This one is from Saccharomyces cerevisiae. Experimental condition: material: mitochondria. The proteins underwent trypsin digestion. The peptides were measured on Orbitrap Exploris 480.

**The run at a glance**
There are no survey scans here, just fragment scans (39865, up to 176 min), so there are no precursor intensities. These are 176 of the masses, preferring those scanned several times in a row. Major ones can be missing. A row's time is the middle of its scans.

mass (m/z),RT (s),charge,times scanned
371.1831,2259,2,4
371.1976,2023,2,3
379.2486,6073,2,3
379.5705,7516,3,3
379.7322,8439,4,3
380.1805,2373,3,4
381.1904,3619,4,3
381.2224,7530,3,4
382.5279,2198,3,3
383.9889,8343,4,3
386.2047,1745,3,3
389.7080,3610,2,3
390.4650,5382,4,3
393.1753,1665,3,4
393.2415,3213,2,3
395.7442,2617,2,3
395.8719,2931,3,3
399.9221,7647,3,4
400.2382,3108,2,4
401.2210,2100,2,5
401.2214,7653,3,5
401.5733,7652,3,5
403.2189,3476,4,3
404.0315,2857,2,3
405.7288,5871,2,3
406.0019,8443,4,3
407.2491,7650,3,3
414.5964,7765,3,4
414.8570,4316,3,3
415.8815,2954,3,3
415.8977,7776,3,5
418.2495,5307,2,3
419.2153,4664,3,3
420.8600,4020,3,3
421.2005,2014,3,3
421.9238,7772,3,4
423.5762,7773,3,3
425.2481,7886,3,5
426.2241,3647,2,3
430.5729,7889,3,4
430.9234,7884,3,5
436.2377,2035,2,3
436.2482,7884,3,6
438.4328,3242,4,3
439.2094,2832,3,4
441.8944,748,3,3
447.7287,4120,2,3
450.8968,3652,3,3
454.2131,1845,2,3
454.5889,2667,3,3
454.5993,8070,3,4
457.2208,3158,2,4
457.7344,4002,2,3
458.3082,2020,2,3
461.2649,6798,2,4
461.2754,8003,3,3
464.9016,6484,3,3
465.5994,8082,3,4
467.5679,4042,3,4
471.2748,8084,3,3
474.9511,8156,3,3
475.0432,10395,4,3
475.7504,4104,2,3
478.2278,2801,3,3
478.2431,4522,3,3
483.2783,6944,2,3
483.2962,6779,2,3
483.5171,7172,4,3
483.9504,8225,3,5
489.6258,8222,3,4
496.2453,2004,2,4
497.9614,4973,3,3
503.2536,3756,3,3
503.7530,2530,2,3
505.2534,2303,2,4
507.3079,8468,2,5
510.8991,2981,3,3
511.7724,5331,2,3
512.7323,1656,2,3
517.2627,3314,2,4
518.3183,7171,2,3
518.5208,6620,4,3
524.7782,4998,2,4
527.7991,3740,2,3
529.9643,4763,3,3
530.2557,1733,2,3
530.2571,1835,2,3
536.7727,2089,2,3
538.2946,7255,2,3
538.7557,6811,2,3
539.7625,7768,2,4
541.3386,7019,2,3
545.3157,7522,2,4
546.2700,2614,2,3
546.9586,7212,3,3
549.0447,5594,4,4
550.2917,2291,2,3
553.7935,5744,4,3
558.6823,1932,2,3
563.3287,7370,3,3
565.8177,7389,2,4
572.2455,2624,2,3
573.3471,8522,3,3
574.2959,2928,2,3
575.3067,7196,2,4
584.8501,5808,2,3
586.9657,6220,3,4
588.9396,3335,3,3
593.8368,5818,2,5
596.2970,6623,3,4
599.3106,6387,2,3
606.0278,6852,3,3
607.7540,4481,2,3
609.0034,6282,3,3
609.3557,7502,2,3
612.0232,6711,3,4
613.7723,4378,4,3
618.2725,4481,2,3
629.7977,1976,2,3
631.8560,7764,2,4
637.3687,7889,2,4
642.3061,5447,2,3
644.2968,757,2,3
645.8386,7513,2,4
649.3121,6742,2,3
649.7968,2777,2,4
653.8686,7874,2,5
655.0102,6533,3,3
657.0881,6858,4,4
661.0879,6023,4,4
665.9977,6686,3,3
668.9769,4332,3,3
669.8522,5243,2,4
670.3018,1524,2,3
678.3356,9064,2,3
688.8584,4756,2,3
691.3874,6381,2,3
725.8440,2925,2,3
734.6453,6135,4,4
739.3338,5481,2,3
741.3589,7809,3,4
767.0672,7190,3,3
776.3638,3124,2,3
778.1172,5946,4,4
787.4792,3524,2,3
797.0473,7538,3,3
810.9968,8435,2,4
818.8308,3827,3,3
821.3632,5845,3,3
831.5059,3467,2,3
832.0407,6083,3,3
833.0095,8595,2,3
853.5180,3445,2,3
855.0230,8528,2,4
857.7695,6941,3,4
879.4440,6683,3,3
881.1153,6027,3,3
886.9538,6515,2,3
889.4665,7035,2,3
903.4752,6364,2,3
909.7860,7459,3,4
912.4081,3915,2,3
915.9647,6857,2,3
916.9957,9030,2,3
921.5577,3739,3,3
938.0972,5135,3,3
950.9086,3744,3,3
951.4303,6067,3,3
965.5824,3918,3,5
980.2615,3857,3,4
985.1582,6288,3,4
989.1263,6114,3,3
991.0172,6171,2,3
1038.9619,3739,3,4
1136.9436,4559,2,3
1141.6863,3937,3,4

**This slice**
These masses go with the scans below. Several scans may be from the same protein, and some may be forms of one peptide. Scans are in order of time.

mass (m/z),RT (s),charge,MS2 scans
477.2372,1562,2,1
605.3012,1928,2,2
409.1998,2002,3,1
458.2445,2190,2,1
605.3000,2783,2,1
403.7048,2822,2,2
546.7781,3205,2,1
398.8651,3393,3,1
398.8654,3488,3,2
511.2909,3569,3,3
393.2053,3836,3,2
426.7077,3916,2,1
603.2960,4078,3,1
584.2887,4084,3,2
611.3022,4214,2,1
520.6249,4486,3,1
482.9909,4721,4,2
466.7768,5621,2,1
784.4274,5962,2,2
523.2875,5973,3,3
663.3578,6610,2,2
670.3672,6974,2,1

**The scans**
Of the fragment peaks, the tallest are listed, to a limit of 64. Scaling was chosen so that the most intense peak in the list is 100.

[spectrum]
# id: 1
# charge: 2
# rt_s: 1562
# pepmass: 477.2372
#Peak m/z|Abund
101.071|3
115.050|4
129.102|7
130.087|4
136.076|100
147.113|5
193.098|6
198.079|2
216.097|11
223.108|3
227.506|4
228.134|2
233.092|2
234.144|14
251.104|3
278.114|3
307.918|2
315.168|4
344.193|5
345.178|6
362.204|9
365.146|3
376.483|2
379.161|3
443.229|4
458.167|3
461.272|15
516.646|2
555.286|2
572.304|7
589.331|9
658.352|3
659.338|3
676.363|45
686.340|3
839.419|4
Identified fragments: y1+ at 147.113, y2+ at 234.144, y3+ at 362.204, y4+ at 461.272, y5+ at 589.331, y6+ at 676.363, y7+ at 839.419, b2+ at 115.050, b3+ at 278.114, b4+ at 365.146, y1-H2O+ at 129.102, y1-NH3+ at 130.087, y3-H2O+ at 344.193, y3-NH3+ at 345.178, y5-NH3+ at 572.304, y6-H2O+ at 658.352, y6-NH3+ at 659.338, internal SQ at 216.097, internal YS-CO at 223.108, internal QV at 228.134, internal YS-H2O at 233.092, internal YS at 251.104, internal SQV at 315.168, internal YSQ at 379.161, internal SQVQ at 443.229, imm(Q) at 101.071, imm(Y) at 136.076
Plausible peptides:
  GGYSQVQSK | 99%
Protein: Cytochrome c oxidase subunit 5A, mitochondrial (COX5A, P00424) (or a close relative)

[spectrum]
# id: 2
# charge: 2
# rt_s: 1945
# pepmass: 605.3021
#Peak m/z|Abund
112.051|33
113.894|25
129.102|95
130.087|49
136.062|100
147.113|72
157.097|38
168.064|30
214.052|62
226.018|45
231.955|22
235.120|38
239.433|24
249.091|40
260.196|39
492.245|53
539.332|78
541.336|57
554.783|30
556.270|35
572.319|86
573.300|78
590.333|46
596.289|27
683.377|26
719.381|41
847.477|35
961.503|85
Identified fragments: y1+ at 147.113, y2+ at 260.196, y4+ at 590.333, y5+ at 719.381, y6+ at 847.477, y7+ at 961.503, y8++ at 554.783, b2+ at 249.091, y1-H2O+ at 129.102, y1-NH3+ at 130.087, y4-H2O+ at 572.319, y4-NH3+ at 573.300, p-H2O++ at 596.289
Plausible peptides:
  TM[Oxidation]NKEW[Oxidation]QLK | 75%
  something unlisted | 25%
Protein: Cytochrome c oxidase subunit 5A, mitochondrial (COX5A, P00424), if the peptide is right

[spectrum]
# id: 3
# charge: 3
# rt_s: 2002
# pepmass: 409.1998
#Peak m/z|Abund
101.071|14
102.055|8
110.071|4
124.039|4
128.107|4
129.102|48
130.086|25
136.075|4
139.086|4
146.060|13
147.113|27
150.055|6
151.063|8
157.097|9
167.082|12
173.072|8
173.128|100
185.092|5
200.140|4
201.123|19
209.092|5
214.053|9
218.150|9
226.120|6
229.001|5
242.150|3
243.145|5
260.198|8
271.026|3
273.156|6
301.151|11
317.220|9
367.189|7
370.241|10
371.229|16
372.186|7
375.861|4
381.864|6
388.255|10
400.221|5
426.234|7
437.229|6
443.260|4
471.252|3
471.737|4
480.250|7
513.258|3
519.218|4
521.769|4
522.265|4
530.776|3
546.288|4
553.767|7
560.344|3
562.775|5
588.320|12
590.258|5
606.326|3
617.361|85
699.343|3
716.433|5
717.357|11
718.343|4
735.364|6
Identified fragments: y1+ at 147.113, y2+ at 260.198, y3+ at 388.255, y4+ at 606.326, y5+ at 735.364, y8++ at 562.775, y1-H2O+ at 129.102, y1-NH3+ at 130.086, y3-NH3+ at 371.229, y5-H2O+ at 717.357, y5-NH3+ at 718.343, y7-H2O++ at 480.250, y8-CH4SO++ at 530.776, y8-H2O++ at 553.767, b2-CH4SO+ at 185.092, imm(Q) at 101.071, imm(E) at 102.055
Plausible peptides:
  TM[Oxidation]NKEW[Dioxidation]QLK | 90%
Protein: Cytochrome c oxidase subunit 5A, mitochondrial (COX5A, P00424)

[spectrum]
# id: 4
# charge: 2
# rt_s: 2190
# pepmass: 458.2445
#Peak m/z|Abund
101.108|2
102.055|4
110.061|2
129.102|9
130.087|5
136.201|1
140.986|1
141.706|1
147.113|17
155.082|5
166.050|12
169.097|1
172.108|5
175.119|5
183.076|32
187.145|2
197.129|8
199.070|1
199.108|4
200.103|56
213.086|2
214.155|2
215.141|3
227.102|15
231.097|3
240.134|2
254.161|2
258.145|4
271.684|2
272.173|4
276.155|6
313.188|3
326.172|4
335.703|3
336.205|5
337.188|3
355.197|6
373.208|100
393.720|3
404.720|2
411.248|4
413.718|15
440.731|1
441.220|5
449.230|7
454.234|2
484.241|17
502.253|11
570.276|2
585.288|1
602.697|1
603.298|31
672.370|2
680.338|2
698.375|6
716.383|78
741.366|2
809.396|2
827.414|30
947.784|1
Identified fragments: y1+ at 147.113, y2+ at 276.155, y3+ at 373.208, y4+ at 502.253, y5+ at 603.298, y6+ at 716.383, b2+ at 200.103, b3+ at 313.188, y1-H2O+ at 129.102, y1-NH3+ at 130.087, y2-H2O+ at 258.145, y3-H2O+ at 355.197, y4-H2O+ at 484.241, y5-H2O+ at 585.288, y6-H2O+ at 698.375, y7-NH3+ at 827.414, y7-H2O++ at 413.718, b2-NH3+ at 183.076, a2+ at 172.108, internal LT-CO at 187.145, internal LT-H2O at 197.129, internal EP-CO at 199.108, internal TE-H2O at 213.086, internal LT at 215.141, internal EP at 227.102, internal TE at 231.097, imm(K) at 101.108, imm(E) at 102.055
Plausible peptides:
  AQLTEPEK | 99%
Protein: Cytochrome c oxidase subunit 5A, mitochondrial (COX5A, P00424)

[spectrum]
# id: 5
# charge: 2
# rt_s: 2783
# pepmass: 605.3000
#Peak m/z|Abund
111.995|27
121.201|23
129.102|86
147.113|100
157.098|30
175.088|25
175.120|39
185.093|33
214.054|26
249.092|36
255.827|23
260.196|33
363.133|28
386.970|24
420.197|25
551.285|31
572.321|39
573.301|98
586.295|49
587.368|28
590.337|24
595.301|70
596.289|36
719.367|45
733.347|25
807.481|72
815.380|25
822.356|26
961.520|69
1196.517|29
Compared with scan 3, this peptide measures about 15.99 Da lighter. The peaks in common include scan 3's y1+ and y2+. Moved by the same mass: that scan's y4+ to 590.337, y5+ to 719.367.
Identified fragments: y1+ at 147.113, y2+ at 260.196, y4+ at 590.337, y5+ at 719.367, y7+ at 961.520, b2+ at 249.092, b3+ at 363.133, b6+ at 822.356, y1-H2O+ at 129.102, y4-H2O+ at 572.321, y4-NH3+ at 573.301, b2-CH4SO+ at 185.093, p-H2O++ at 596.289
Plausible peptides:
  TM[Oxidation]NKEW[Oxidation]QLK | 90%
Protein: Cytochrome c oxidase subunit 5A, mitochondrial (COX5A, P00424)

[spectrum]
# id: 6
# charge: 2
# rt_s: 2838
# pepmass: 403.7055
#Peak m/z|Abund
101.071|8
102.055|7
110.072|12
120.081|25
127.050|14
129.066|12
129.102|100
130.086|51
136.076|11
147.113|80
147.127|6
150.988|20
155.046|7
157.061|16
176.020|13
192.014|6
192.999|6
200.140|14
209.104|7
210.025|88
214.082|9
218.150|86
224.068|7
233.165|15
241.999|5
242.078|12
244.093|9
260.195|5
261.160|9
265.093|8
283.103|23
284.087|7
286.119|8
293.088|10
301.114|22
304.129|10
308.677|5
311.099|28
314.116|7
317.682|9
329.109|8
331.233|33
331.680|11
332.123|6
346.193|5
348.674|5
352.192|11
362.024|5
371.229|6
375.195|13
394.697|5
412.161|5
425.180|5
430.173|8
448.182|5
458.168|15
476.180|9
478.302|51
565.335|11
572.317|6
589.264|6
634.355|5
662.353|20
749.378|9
Identified fragments: y1+ at 147.113, y2+ at 218.150, y3+ at 331.233, y4+ at 478.302, y5+ at 565.335, y7+ at 749.378, y7++ at 375.195, b2+ at 155.046, b3+ at 242.078, b4+ at 329.109, b5+ at 476.180, b6+ at 589.264, y1-H2O+ at 129.102, y1-NH3+ at 130.086, y2-H2O+ at 200.140, y6-H2O+ at 634.355, y6-H2O++ at 317.682, b3-H2O+ at 224.068, b4-H2O+ at 311.099, b5-H2O+ at 458.168, a2+ at 127.050, a3+ at 214.082, a4+ at 301.114, a5+ at 448.182, p-H2O++ at 394.697, internal FI-CO at 233.165, internal FI at 261.160, imm(F) at 120.081
Plausible peptides:
  GD[Dehydrated]SSFIAK | 65%
  GDS[Dehydrated]SFIAK | 25%
Protein: Cytochrome c oxidase subunit 5A, mitochondrial (COX5A, P00424)

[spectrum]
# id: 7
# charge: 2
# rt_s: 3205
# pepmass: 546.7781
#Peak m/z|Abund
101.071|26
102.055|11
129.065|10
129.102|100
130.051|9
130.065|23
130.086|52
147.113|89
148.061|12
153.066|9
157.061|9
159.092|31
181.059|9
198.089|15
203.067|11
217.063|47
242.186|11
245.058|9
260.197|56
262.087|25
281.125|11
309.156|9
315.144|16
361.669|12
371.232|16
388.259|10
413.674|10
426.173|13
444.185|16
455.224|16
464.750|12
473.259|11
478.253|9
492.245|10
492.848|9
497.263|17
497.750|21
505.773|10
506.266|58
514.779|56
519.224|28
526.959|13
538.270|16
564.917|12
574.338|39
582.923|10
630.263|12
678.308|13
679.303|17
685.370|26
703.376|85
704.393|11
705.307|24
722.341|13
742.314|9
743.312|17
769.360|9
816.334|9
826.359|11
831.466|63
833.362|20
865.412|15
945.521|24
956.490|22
Relative to scan 5, this peptide measures about 117.04 Da lighter. Recurring here: that scan's y1+ and y2+. Moved by the same mass: scan 5's b6+ to 705.307 (b5+ here).
Identified fragments: y1+ at 147.113, y2+ at 260.197, y3+ at 388.259, y4+ at 574.338, y5+ at 703.376, y6+ at 831.466, y7+ at 945.521, y7++ at 473.259, b2+ at 262.087, b4+ at 519.224, b5+ at 705.307, b6+ at 833.362, y1-H2O+ at 129.102, y1-NH3+ at 130.086, y2-H2O+ at 242.186, y3-NH3+ at 371.232, y5-H2O+ at 685.370, y7-NH3++ at 464.750, b2-CH4SO+ at 198.089, b2-NH3+ at 245.058, b4-CH4SO+ at 455.224, b6-CH4SO+ at 769.360, b6-NH3+ at 816.334, p-CH4SO++ at 514.779, p-NH3++ at 538.270, internal WQ at 315.144, imm(Q) at 101.071, imm(E) at 102.055, imm(W) at 159.092
Plausible peptides:
  M[Oxidation]NKEWQLK | 99%
Protein: Cytochrome c oxidase subunit 5A, mitochondrial (COX5A, P00424)

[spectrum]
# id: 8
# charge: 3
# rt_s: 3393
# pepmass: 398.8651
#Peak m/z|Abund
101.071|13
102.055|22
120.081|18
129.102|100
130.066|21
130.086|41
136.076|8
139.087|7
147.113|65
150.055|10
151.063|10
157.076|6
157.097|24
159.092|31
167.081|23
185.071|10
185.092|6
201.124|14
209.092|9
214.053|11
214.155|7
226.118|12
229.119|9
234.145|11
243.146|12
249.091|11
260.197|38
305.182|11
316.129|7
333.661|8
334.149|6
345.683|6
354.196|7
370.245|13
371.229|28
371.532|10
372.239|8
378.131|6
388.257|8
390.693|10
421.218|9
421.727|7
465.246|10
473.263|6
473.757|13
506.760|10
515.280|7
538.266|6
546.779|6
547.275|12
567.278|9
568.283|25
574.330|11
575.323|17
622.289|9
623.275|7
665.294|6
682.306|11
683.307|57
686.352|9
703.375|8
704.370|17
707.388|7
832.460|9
Identified fragments: y1+ at 147.113, y2+ at 260.197, y4+ at 575.323, y5+ at 704.370, y6+ at 832.460, y7++ at 473.757, y8++ at 547.275, b2+ at 249.091, y1-H2O+ at 129.102, y1-NH3+ at 130.086, y3-H2O+ at 371.229, y5-H2O+ at 686.352, y7-NH3++ at 465.246, y8-H2O++ at 538.266, b2-CH4SO+ at 185.092, imm(E) at 102.055, imm(W) at 159.092
Plausible peptides:
  TM[Oxidation]NKEWQ[Deamidated]LK | 40%
  something unlisted | 60%
Protein: Cytochrome c oxidase subunit 5A, mitochondrial (COX5A, P00424), if the peptide is right

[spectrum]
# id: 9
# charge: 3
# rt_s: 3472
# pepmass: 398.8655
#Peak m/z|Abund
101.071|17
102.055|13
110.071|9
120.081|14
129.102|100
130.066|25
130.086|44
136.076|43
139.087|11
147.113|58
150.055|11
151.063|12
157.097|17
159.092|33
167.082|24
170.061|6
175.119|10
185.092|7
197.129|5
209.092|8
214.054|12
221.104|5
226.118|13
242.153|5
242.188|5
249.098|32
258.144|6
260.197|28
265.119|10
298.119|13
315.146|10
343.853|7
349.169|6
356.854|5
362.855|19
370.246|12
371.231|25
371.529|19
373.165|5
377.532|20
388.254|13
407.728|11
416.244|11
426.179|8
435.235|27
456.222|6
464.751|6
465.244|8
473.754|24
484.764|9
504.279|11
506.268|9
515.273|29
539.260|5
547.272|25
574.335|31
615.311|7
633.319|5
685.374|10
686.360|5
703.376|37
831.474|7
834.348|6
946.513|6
Relative to scan 3, the neutral mass is about 31.00 Da lighter. Recurring here: scan 3's y1+, y2+ and y3+. Moved by the same mass, divided by the ion's charge: scan 3's y8++ to 547.272.
Identified fragments: y1+ at 147.113, y2+ at 260.197, y3+ at 388.254, y4+ at 574.335, y5+ at 703.376, y6+ at 831.474, y6++ at 416.244, y7++ at 473.754, y8++ at 547.272, y1-H2O+ at 129.102, y1-NH3+ at 130.086, y2-H2O+ at 242.188, y3-H2O+ at 370.246, y3-NH3+ at 371.231, y5-H2O+ at 685.374, y6-NH3++ at 407.728, y7-H2O++ at 464.751, y7-NH3++ at 465.244, y8-CH4SO++ at 515.273, b2-CH4SO+ at 185.092, p-CH4SO+++ at 377.532, imm(Q) at 101.071, imm(E) at 102.055, imm(W) at 159.092
Plausible peptides:
  TM[Oxidation]N[Deamidated]KEWQLK | 99%
Protein: Cytochrome c oxidase subunit 5A, mitochondrial (COX5A, P00424)

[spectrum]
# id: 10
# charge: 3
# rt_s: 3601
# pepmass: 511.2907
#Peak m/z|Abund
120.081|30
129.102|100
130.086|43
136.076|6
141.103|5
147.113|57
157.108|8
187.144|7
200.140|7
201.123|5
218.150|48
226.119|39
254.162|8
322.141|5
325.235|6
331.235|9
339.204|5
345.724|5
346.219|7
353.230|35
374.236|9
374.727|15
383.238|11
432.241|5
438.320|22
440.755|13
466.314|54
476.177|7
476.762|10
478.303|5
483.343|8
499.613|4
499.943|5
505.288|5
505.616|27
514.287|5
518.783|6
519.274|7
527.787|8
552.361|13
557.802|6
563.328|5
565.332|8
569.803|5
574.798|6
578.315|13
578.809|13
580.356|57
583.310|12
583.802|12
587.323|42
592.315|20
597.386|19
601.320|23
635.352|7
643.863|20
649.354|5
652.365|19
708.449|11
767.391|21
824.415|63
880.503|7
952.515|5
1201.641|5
Identified fragments: y1+ at 147.113, y2+ at 218.150, y3+ at 331.235, y4+ at 478.303, y5+ at 565.332, y6+ at 652.365, y7+ at 767.391, y8+ at 824.415, y9+ at 952.515, y9++ at 476.762, b2+ at 254.162, b3+ at 353.230, b4+ at 466.314, b5+ at 580.356, b6+ at 708.449, b7++ at 383.238, b8+ at 880.503, b8++ at 440.755, b10++ at 527.787, b11+ at 1201.641, b11++ at 601.320, y1-H2O+ at 129.102, y1-NH3+ at 130.086, y2-H2O+ at 200.140, y2-NH3+ at 201.123, b5-NH3+ at 563.328, b6-H2O++ at 345.724, b6-NH3++ at 346.219, b7-H2O++ at 374.236, b7-NH3++ at 374.727, b8-NH3++ at 432.241, b10-H2O++ at 518.783, b10-NH3++ at 519.274, b11-H2O++ at 592.315, b12-NH3++ at 649.354, a3+ at 325.235, a4+ at 438.320, a5+ at 552.361, p-H2O+++ at 505.288, p-NH3+++ at 505.616, internal SSF at 322.141, imm(F) at 120.081
Plausible peptides:
  RPVLNKGDSSFIAK | 99%
Protein: Cytochrome c oxidase subunit 5A, mitochondrial (COX5A, P00424)

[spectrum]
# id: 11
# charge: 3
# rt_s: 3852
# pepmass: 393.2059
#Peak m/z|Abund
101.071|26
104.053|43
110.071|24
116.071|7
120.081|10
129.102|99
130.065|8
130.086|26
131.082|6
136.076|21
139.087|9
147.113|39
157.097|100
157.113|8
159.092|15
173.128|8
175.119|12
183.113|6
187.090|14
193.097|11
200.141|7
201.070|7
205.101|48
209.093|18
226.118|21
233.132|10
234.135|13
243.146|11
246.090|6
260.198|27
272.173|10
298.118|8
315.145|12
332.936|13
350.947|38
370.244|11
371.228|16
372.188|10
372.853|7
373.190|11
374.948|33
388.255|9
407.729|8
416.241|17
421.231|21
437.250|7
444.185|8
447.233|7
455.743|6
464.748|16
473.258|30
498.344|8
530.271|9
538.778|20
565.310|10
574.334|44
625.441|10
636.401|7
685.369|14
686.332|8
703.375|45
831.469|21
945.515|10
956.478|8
Relative to scan 9, the neutral mass is about 16.98 Da lighter. The peaks in common include that scan's y1+, y2+, y3+, y4+, y5+, y6+ and y6++. Moved by the same mass, divided by the ion's charge: that scan's y8++ to 538.778.
Identified fragments: y1+ at 147.113, y2+ at 260.198, y3+ at 388.255, y4+ at 574.334, y5+ at 703.375, y6+ at 831.469, y6++ at 416.241, y7+ at 945.515, y7++ at 473.258, y8++ at 538.778, y1-H2O+ at 129.102, y1-NH3+ at 130.086, y3-H2O+ at 370.244, y3-NH3+ at 371.228, y5-H2O+ at 685.369, y6-NH3++ at 407.729, y7-NH3++ at 464.748, y8-NH3++ at 530.271, a2+ at 205.101, internal NKE at 372.188, internal EWQ at 444.185, imm(Q) at 101.071, imm(M) at 104.053, imm(W) at 159.092
Plausible peptides:
  TMNKEWQLK | 99%
Protein: Cytochrome c oxidase subunit 5A, mitochondrial (COX5A, P00424)

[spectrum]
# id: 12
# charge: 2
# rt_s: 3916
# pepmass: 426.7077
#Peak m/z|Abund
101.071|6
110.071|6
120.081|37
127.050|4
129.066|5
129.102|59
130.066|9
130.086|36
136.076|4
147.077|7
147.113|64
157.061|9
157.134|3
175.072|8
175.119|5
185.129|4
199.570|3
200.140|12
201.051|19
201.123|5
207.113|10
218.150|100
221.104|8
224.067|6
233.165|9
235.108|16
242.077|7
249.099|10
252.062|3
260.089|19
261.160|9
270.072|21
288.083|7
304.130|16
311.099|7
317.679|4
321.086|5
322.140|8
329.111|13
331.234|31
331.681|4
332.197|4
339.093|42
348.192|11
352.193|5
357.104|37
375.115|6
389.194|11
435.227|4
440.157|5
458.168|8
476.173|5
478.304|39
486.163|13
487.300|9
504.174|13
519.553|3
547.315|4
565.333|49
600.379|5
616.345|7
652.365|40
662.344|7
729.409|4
Relative to scan 10, this peptide measures about 679.45 Da lighter. Shared peaks include scan 10's y1+, y2+, y3+, y4+, y5+ and y6+. Shifted by that mass: that scan's b8+ to 201.051 (b2+ here).
Identified fragments: y1+ at 147.113, y2+ at 218.150, y3+ at 331.234, y4+ at 478.304, y5+ at 565.333, y6+ at 652.365, b2+ at 201.051, b3+ at 288.083, b4+ at 375.115, y1-H2O+ at 129.102, y1-NH3+ at 130.086, y2-H2O+ at 200.140, y2-NH3+ at 201.123, y6-H2O++ at 317.679, b3-H2O+ at 270.072, b4-H2O+ at 357.104, b5-H2O+ at 504.174, a3+ at 260.089, internal SS-CO at 147.077, internal SS-H2O at 157.061, internal IA-CO at 157.134, internal SS at 175.072, internal IA at 185.129, internal SF-CO at 207.113, internal FI-CO at 233.165, internal SF at 235.108, internal FI at 261.160, internal SSF-H2O at 304.130, internal SSF at 322.140, internal FIA at 332.197, internal SFI at 348.192, internal SSFI at 435.227, imm(F) at 120.081
Plausible peptides:
  [Formyl]-GDSSFIAK | 90%
Protein: Cytochrome c oxidase subunit 5A, mitochondrial (COX5A, P00424)

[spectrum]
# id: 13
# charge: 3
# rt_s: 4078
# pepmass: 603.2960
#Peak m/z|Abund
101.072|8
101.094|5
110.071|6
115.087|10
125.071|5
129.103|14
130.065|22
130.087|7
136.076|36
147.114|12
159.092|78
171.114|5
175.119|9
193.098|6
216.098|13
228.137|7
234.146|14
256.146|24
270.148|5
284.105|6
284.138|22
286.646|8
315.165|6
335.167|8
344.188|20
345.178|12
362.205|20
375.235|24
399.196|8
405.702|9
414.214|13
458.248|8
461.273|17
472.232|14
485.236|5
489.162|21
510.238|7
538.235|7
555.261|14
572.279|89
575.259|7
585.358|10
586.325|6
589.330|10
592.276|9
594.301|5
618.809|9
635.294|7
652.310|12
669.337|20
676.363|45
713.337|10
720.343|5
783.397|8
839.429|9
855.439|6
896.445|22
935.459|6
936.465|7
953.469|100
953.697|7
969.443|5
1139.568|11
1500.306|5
Compared with scan 1, this peptide measures about 854.41 Da heavier. Shared peaks include that scan's y1+, y2+, y3+, y4+, y5+, y6+ and y7+. Shifted by that mass: scan 1's b2+ to 969.443 (b9+ here).
Identified fragments: y1+ at 147.114, y2+ at 234.146, y3+ at 362.205, y4+ at 461.273, y5+ at 589.330, y6+ at 676.363, y7+ at 839.429, y8+ at 896.445, y9+ at 953.469, y10+ at 1139.568, y11++ at 618.809, b5+ at 572.279, b5++ at 286.646, b6+ at 669.337, b6++ at 335.167, b9+ at 969.443, b9++ at 485.236, y1-H2O+ at 129.103, y1-NH3+ at 130.087, y3-H2O+ at 344.188, y3-NH3+ at 345.178, y9-H2O+ at 935.459, b5-NH3+ at 555.261, b6-NH3+ at 652.310, internal SQ at 216.098, internal QV at 228.137, internal PW-CO at 256.146, internal PW at 284.138, internal SQV at 315.165, imm(Q) at 101.072, imm(Y) at 136.076, imm(W) at 159.092, y9-H2O+ isotope at 936.465
Plausible peptides:
  SK[Carbamidomethyl]NANPWGGYSQVQSK | 50%
  [Carbamidomethyl]-SKNANPWGGYSQVQSK | 20%
  something unlisted | 30%
Protein: Cytochrome c oxidase subunit 5A, mitochondrial (COX5A, P00424) (or a close relative), if the peptide is right

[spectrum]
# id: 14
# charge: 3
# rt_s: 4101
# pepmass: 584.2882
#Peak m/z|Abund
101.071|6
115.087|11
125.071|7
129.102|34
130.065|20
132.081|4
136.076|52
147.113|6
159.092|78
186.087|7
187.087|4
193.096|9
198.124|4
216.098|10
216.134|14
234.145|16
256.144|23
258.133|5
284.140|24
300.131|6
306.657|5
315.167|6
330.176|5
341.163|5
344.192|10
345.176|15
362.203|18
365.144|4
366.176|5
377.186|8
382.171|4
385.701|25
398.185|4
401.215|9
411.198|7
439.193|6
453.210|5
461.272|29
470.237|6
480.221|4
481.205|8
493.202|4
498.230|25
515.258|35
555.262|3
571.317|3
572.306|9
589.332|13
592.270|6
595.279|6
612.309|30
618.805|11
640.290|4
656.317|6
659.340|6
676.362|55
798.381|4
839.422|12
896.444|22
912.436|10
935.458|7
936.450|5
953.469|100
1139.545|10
Against scan 1, this peptide measures about 797.38 Da heavier. Shared peaks include scan 1's y1+, y2+, y3+, y4+, y5+, y6+ and y7+. Moved by the same mass: that scan's b2+ to 912.436 (b9+ here).
Identified fragments: y1+ at 147.113, y2+ at 234.145, y3+ at 362.203, y4+ at 461.272, y5+ at 589.332, y6+ at 676.362, y7+ at 839.422, y8+ at 896.444, y9+ at 953.469, y10+ at 1139.545, y11++ at 618.805, b2+ at 216.134, b3+ at 330.176, b4+ at 401.215, b5+ at 515.258, b5++ at 258.133, b6+ at 612.309, b6++ at 306.657, b7+ at 798.381, b9+ at 912.436, y1-H2O+ at 129.102, y3-H2O+ at 344.192, y3-NH3+ at 345.176, y5-H2O+ at 571.317, y5-NH3+ at 572.306, y6-NH3+ at 659.340, y9-H2O+ at 935.458, y9-NH3+ at 936.450, b2-H2O+ at 198.124, b5-NH3+ at 498.230, b6-NH3+ at 595.279, internal NA at 186.087, internal SQ at 216.098, internal PW-CO at 256.144, internal PW at 284.140, internal NAN at 300.131, internal SQV at 315.167, internal PWG at 341.163, internal GGYS at 365.144, internal NPW at 398.185, imm(Q) at 101.071, imm(Y) at 136.076, imm(W) at 159.092
Plausible peptides:
  SKNANPWGGYSQVQSK | 99%
Protein: Cytochrome c oxidase subunit 5A, mitochondrial (COX5A, P00424) (or a close relative)

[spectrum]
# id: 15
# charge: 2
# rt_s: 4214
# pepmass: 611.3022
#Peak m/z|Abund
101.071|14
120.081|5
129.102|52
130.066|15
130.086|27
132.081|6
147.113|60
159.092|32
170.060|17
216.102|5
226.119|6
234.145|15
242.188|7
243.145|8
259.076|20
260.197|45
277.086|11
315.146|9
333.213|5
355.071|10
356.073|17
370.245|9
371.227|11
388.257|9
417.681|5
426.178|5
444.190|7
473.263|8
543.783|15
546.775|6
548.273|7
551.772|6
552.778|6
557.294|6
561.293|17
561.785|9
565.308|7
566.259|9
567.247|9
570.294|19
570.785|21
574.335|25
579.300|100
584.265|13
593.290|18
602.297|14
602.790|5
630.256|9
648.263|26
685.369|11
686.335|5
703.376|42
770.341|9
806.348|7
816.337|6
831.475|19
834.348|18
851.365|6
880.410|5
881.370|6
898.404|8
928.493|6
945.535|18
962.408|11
Compared with scan 5, this peptide measures about 12.00 Da heavier. The peaks in common include scan 5's y1+ and y2+. Moved by the same mass: scan 5's b6+ to 834.348.
Identified fragments: y1+ at 147.113, y2+ at 260.197, y3+ at 388.257, y4+ at 574.335, y5+ at 703.376, y6+ at 831.475, y7++ at 473.263, y8++ at 546.775, b2+ at 277.086, b5+ at 648.263, b6+ at 834.348, b6++ at 417.681, b7+ at 962.408, y1-H2O+ at 129.102, y1-NH3+ at 130.086, y2-H2O+ at 242.188, y3-H2O+ at 370.245, y3-NH3+ at 371.227, y5-H2O+ at 685.369, y7-NH3+ at 928.493, b2-H2O+ at 259.076, b5-CH4SO+ at 584.265, b5-H2O+ at 630.256, b6-H2O+ at 816.337, b7-CH4SO+ at 898.404, a6+ at 806.348, p-CH4SO++ at 579.300, p-H2O++ at 602.297, p-NH3++ at 602.790, internal NK at 243.145, internal WQ at 315.146, internal EWQ-H2O at 426.178, internal EWQ at 444.190, imm(Q) at 101.071, imm(W) at 159.092
Plausible peptides:
  [Formyl]-TM[Oxidation]NKEWQLK | 90%
Protein: Cytochrome c oxidase subunit 5A, mitochondrial (COX5A, P00424)

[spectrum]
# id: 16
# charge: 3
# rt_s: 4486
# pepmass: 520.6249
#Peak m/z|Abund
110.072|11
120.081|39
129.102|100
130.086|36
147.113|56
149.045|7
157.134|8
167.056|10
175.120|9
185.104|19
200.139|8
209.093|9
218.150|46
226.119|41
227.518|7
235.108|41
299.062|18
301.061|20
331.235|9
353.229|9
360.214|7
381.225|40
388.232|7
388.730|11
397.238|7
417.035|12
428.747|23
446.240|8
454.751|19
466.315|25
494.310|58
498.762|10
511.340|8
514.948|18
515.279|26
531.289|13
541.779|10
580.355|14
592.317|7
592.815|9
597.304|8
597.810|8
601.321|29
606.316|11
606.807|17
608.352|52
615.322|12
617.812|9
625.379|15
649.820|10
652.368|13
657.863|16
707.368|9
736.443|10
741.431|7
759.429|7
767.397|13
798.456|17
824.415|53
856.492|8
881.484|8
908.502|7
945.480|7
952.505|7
Compared with scan 10, the neutral mass is about 28.00 Da heavier. Shared peaks include scan 10's y1+, y2+, y3+, y6+, y7+, y8+ and y9+. Shifted by that mass, divided by the ion's charge: that scan's b3+ to 381.225, b4+ to 494.310, b5+ to 608.352, b6+ to 736.443, b7++ to 397.238.
Identified fragments: y1+ at 147.113, y2+ at 218.150, y3+ at 331.235, y6+ at 652.368, y7+ at 767.397, y8+ at 824.415, y9+ at 952.505, b1+ at 185.104, b3+ at 381.225, b4+ at 494.310, b5+ at 608.352, b6+ at 736.443, b7++ at 397.238, b8+ at 908.502, b8++ at 454.751, b10++ at 541.779, b11++ at 615.322, y1-H2O+ at 129.102, y1-NH3+ at 130.086, y2-H2O+ at 200.139, b6-NH3++ at 360.214, b7-H2O++ at 388.232, b7-NH3++ at 388.730, b8-NH3++ at 446.240, b11-H2O++ at 606.316, b11-NH3++ at 606.807, a3+ at 353.229, a4+ at 466.315, a5+ at 580.355, p-NH3+++ at 514.948, internal SF at 235.108, imm(F) at 120.081, p-NH3+++ isotope at 515.279
Plausible peptides:
  [Formyl]-RPVLNKGDSSFIAK | 85%
  something unlisted | 15%
Protein: Cytochrome c oxidase subunit 5A, mitochondrial (COX5A, P00424)

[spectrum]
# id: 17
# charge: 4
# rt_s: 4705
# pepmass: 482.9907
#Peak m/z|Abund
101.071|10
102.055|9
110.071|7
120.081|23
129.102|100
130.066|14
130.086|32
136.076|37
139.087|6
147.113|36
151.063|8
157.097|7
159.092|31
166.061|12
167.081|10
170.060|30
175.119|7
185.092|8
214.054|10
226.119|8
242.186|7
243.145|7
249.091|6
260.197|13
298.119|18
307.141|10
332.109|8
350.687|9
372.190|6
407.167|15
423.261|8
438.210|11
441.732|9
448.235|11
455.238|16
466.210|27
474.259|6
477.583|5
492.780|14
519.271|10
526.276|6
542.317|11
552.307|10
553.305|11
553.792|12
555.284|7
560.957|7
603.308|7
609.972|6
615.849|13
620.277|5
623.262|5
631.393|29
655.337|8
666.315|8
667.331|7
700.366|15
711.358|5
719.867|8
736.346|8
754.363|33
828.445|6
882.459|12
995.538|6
Against scan 5, the neutral mass is about 719.35 Da heavier. Shared peaks include scan 5's b2+, y1+ and y2+.
Identified fragments: y1+ at 147.113, y2+ at 260.197, y3+ at 423.261, y4+ at 552.307, y5+ at 667.331, y6+ at 754.363, y7+ at 882.459, y7++ at 441.732, y8+ at 995.538, y10++ at 655.337, y11++ at 719.867, y13+++ at 560.957, y14+++ at 609.972, b2+ at 249.091, b5+ at 620.277, y1-H2O+ at 129.102, y1-NH3+ at 130.086, y2-H2O+ at 242.186, y6-H2O+ at 736.346, y9-H2O++ at 553.305, y9-NH3++ at 553.792, y11-NH3++ at 711.358, b2-CH4SO+ at 185.092, internal SDE at 332.109, internal NKE at 372.190, imm(Q) at 101.071, imm(E) at 102.055, imm(Y) at 136.076, imm(W) at 159.092
Plausible peptides:
  TM[Oxidation]NKEWQLKSDEYLK | 99%
Protein: Cytochrome c oxidase subunit 5A, mitochondrial (COX5A, P00424)

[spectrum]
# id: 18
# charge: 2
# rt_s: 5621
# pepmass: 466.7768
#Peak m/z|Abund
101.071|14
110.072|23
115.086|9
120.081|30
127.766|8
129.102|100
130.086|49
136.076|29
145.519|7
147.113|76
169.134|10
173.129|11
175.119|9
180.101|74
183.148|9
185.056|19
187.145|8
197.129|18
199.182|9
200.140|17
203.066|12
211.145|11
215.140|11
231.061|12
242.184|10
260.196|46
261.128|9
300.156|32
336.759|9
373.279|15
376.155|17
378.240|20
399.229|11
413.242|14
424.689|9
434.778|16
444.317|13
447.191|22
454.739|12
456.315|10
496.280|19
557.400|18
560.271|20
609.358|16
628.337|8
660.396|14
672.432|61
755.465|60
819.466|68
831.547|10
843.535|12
Identified fragments: y1+ at 147.113, y2+ at 260.196, y3+ at 373.279, y4+ at 444.317, y5+ at 557.400, y6+ at 672.432, y7+ at 819.466, b2+ at 261.128, b3+ at 376.155, b5+ at 560.271, y1-H2O+ at 129.102, y1-NH3+ at 130.086, y2-H2O+ at 242.184, y7-CH4SO+ at 755.465, b2-CH4SO+ at 197.129, b6-CH4SO+ at 609.358, p-CH4SO++ at 434.778, internal DLA at 300.156, internal DLAL at 413.242, internal M[Oxidation]DLA at 447.191
Plausible peptides:
  IM[Oxidation]DLALLK | 99%
Protein: Probable alpha-1,6-mannosyltransferase MNN11 (MNN11, P46985)

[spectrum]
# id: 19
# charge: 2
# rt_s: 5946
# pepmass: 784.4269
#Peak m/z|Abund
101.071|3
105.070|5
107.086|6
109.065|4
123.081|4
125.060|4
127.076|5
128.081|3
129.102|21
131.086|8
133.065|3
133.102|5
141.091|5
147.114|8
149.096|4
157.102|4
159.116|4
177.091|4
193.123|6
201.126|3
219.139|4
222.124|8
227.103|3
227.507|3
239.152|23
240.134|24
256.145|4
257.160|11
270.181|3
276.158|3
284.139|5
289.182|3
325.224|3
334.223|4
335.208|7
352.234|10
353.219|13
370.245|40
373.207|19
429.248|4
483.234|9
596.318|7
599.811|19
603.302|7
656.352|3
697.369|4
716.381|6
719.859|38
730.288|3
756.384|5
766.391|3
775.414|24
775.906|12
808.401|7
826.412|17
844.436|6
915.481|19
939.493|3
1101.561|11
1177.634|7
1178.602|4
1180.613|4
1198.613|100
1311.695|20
Relative to scan 4, this peptide measures about 652.36 Da heavier. Shared peaks include scan 4's y1+, y2+, y3+, y5+ and y6+.
Identified fragments: y1+ at 147.114, y2+ at 276.158, y3+ at 373.207, y5+ at 603.302, y6+ at 716.381, y7+ at 844.436, y8+ at 915.481, y9+ at 1101.561, y10+ at 1198.613, y10++ at 599.811, y11+ at 1311.695, y11++ at 656.352, b2+ at 257.160, b3+ at 370.245, y1-H2O+ at 129.102, y10-H2O+ at 1180.613, b2-H2O+ at 239.152, b2-NH3+ at 240.134, b3-H2O+ at 352.234, b3-NH3+ at 353.219, b10-H2O+ at 1177.634, b10-NH3+ at 1178.602, a1+ at 101.071, p-H2O++ at 775.414, p-NH3++ at 775.906, internal EP at 227.103, internal PW-CO at 256.145, internal PW at 284.139, internal PWAQ at 483.234, internal PWAQL at 596.318, internal PWAQLT at 697.369
Plausible peptides:
  QKLPWAQLTEPEK | 99%
Protein: Cytochrome c oxidase subunit 5A, mitochondrial (COX5A, P00424)

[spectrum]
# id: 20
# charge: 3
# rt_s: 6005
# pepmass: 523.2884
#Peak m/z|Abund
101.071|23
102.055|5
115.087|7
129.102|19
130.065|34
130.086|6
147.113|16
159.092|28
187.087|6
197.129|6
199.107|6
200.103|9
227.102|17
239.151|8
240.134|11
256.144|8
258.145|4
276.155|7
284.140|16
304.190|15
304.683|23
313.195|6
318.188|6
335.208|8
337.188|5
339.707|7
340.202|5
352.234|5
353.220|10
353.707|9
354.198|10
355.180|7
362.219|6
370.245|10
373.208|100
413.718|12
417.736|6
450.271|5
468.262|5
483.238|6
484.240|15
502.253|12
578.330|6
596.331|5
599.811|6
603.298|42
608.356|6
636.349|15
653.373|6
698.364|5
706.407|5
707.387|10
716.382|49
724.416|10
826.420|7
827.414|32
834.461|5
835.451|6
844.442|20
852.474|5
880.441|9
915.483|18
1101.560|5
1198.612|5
Same neutral mass as scan 19, at another charge. Recurring here: that scan's y3+, y5+, y6+, y7+, y8+, y9+, y10+ and y10++.
Identified fragments: y1+ at 147.113, y2+ at 276.155, y3+ at 373.208, y4+ at 502.253, y5+ at 603.298, y6+ at 716.382, y7+ at 844.442, y8+ at 915.483, y9+ at 1101.560, y10+ at 1198.612, y10++ at 599.811, b3+ at 370.245, b5+ at 653.373, b6+ at 724.416, b7+ at 852.474, y1-H2O+ at 129.102, y1-NH3+ at 130.086, y2-H2O+ at 258.145, y4-H2O+ at 484.240, y6-H2O+ at 698.364, y7-NH3+ at 827.414, y7-H2O++ at 413.718, b2-H2O+ at 239.151, b2-NH3+ at 240.134, b3-H2O+ at 352.234, b3-NH3+ at 353.220, b4-NH3+ at 450.271, b5-NH3+ at 636.349, b5-H2O++ at 318.188, b6-H2O+ at 706.407, b6-NH3+ at 707.387, b6-H2O++ at 353.707, b6-NH3++ at 354.198, b7-H2O+ at 834.461, b7-NH3+ at 835.451, b7-H2O++ at 417.736, a1+ at 101.071, internal EP-CO at 199.107, internal AQ at 200.103, internal EP at 227.102, internal PW-CO at 256.144, internal PW at 284.140, internal LPWA at 468.262, internal PWAQ at 483.238, imm(E) at 102.055, imm(W) at 159.092
Plausible peptides:
  QKLPWAQLTEPEK | 99%
Protein: Cytochrome c oxidase subunit 5A, mitochondrial (COX5A, P00424)

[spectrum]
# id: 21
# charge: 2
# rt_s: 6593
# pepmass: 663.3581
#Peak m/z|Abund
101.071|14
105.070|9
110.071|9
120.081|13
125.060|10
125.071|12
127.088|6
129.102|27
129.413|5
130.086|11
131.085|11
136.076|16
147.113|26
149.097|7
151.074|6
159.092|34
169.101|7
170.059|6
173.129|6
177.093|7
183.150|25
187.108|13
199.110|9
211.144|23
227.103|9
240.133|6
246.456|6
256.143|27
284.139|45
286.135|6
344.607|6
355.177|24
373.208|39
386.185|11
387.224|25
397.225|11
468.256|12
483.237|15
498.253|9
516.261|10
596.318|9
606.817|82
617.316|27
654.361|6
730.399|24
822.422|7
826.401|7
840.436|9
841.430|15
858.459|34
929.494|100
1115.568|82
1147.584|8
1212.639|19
Identified fragments: y1+ at 147.113, y3+ at 373.208, y4+ at 516.261, y5+ at 617.316, y6+ at 730.399, y7+ at 858.459, y8+ at 929.494, y9+ at 1115.568, y10+ at 1212.639, y10++ at 606.817, b2+ at 211.144, b3+ at 397.225, b4+ at 468.256, b5+ at 596.318, y1-H2O+ at 129.102, y1-NH3+ at 130.086, y4-H2O+ at 498.253, y7-H2O+ at 840.436, y7-NH3+ at 841.430, a2+ at 183.150, p-H2O++ at 654.361, internal PE-CO at 199.110, internal PE at 227.103, internal PW-CO at 256.143, internal PW at 284.139, internal PWA at 355.177, internal WAQ at 386.185, internal PWAQ at 483.237, imm(Q) at 101.071, imm(W) at 159.092
Plausible peptides:
  LPWAQLTE[Methyl]PEK | 80%
  LPWAQLTEPE[Methyl]K | 10%
Protein: Cytochrome c oxidase subunit 5A, mitochondrial (COX5A, P00424)

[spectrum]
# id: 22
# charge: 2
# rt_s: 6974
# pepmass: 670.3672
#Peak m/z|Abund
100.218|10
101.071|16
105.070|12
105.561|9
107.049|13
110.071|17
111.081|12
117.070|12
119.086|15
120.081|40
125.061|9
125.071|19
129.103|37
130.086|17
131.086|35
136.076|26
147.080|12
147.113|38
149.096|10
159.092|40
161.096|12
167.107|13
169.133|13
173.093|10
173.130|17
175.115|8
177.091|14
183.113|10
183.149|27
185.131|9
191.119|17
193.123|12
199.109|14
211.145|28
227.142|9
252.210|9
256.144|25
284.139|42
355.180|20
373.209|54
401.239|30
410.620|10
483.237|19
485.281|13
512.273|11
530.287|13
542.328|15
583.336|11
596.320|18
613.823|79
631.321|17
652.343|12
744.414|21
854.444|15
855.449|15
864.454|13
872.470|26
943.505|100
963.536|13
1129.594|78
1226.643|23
Identified fragments: y1+ at 147.113, y4+ at 530.287, y5+ at 631.321, y6+ at 744.414, y7+ at 872.470, y8+ at 943.505, y9+ at 1129.594, y10+ at 1226.643, y10++ at 613.823, b2+ at 211.145, b5+ at 596.320, y1-H2O+ at 129.103, y1-NH3+ at 130.086, y4-H2O+ at 512.273, y7-NH3+ at 855.449, a2+ at 183.149, internal PW-CO at 256.144, internal PW at 284.139, internal PWA at 355.180, internal PWAQ at 483.237, imm(Q) at 101.071, imm(W) at 159.092
Plausible peptides:
  LPWAQLTE[Methyl]PE[Methyl]K | 40%
  something unlisted | 60%
Protein: Cytochrome c oxidase subunit 5A, mitochondrial (COX5A, P00424), if the peptide is right

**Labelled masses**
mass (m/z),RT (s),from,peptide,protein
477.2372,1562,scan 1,GGYSQVQSK,COX5A (or a close relative)
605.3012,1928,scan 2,TM[Oxidation]NKEW[Oxidation]QLK (uncertain),"COX5A, if the peptide is right"
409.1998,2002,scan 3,TM[Oxidation]NKEW[Dioxidation]QLK,COX5A
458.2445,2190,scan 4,AQLTEPEK,COX5A
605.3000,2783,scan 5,TM[Oxidation]NKEW[Oxidation]QLK,COX5A
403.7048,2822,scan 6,GD[Dehydrated]SSFIAK (site uncertain),COX5A
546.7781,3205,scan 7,M[Oxidation]NKEWQLK,COX5A
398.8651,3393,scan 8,TM[Oxidation]NKEWQ[Deamidated]LK (only a guess),"COX5A, if the peptide is right"
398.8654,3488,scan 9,TM[Oxidation]N[Deamidated]KEWQLK,COX5A
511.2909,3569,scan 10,RPVLNKGDSSFIAK,COX5A
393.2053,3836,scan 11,TMNKEWQLK,COX5A
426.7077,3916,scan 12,[Formyl]-GDSSFIAK,COX5A
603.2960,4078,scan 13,SK[Carbamidomethyl]NANPWGGYSQVQSK (uncertain),"COX5A (or a close relative), if the peptide is right"
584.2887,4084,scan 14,SKNANPWGGYSQVQSK,COX5A (or a close relative)
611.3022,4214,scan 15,[Formyl]-TM[Oxidation]NKEWQLK,COX5A
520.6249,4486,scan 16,[Formyl]-RPVLNKGDSSFIAK,COX5A
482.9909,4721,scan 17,TM[Oxidation]NKEWQLKSDEYLK,COX5A
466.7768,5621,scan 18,IM[Oxidation]DLALLK,MNN11
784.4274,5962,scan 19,QKLPWAQLTEPEK,COX5A
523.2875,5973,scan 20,QKLPWAQLTEPEK,COX5A
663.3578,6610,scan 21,LPWAQLTE[Methyl]PEK (site uncertain),COX5A
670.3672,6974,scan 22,LPWAQLTE[Methyl]PE[Methyl]K (only a guess),"COX5A, if the peptide is right"

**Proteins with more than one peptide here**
- Scans 1, 3, 4, 5, 6, 7, 9, 10, 11, 12, 14, 15, 16, 17, 19, 20 and 21: 10 peptides of Cytochrome c oxidase subunit 5A, mitochondrial (COX5A, P00424). These scans cover residues 57-69, 84-97 and 123-153 of its 153 residues. 2 of the peptides could also come from a close relative. Scans 2, 8, 13 and 22 may belong here too.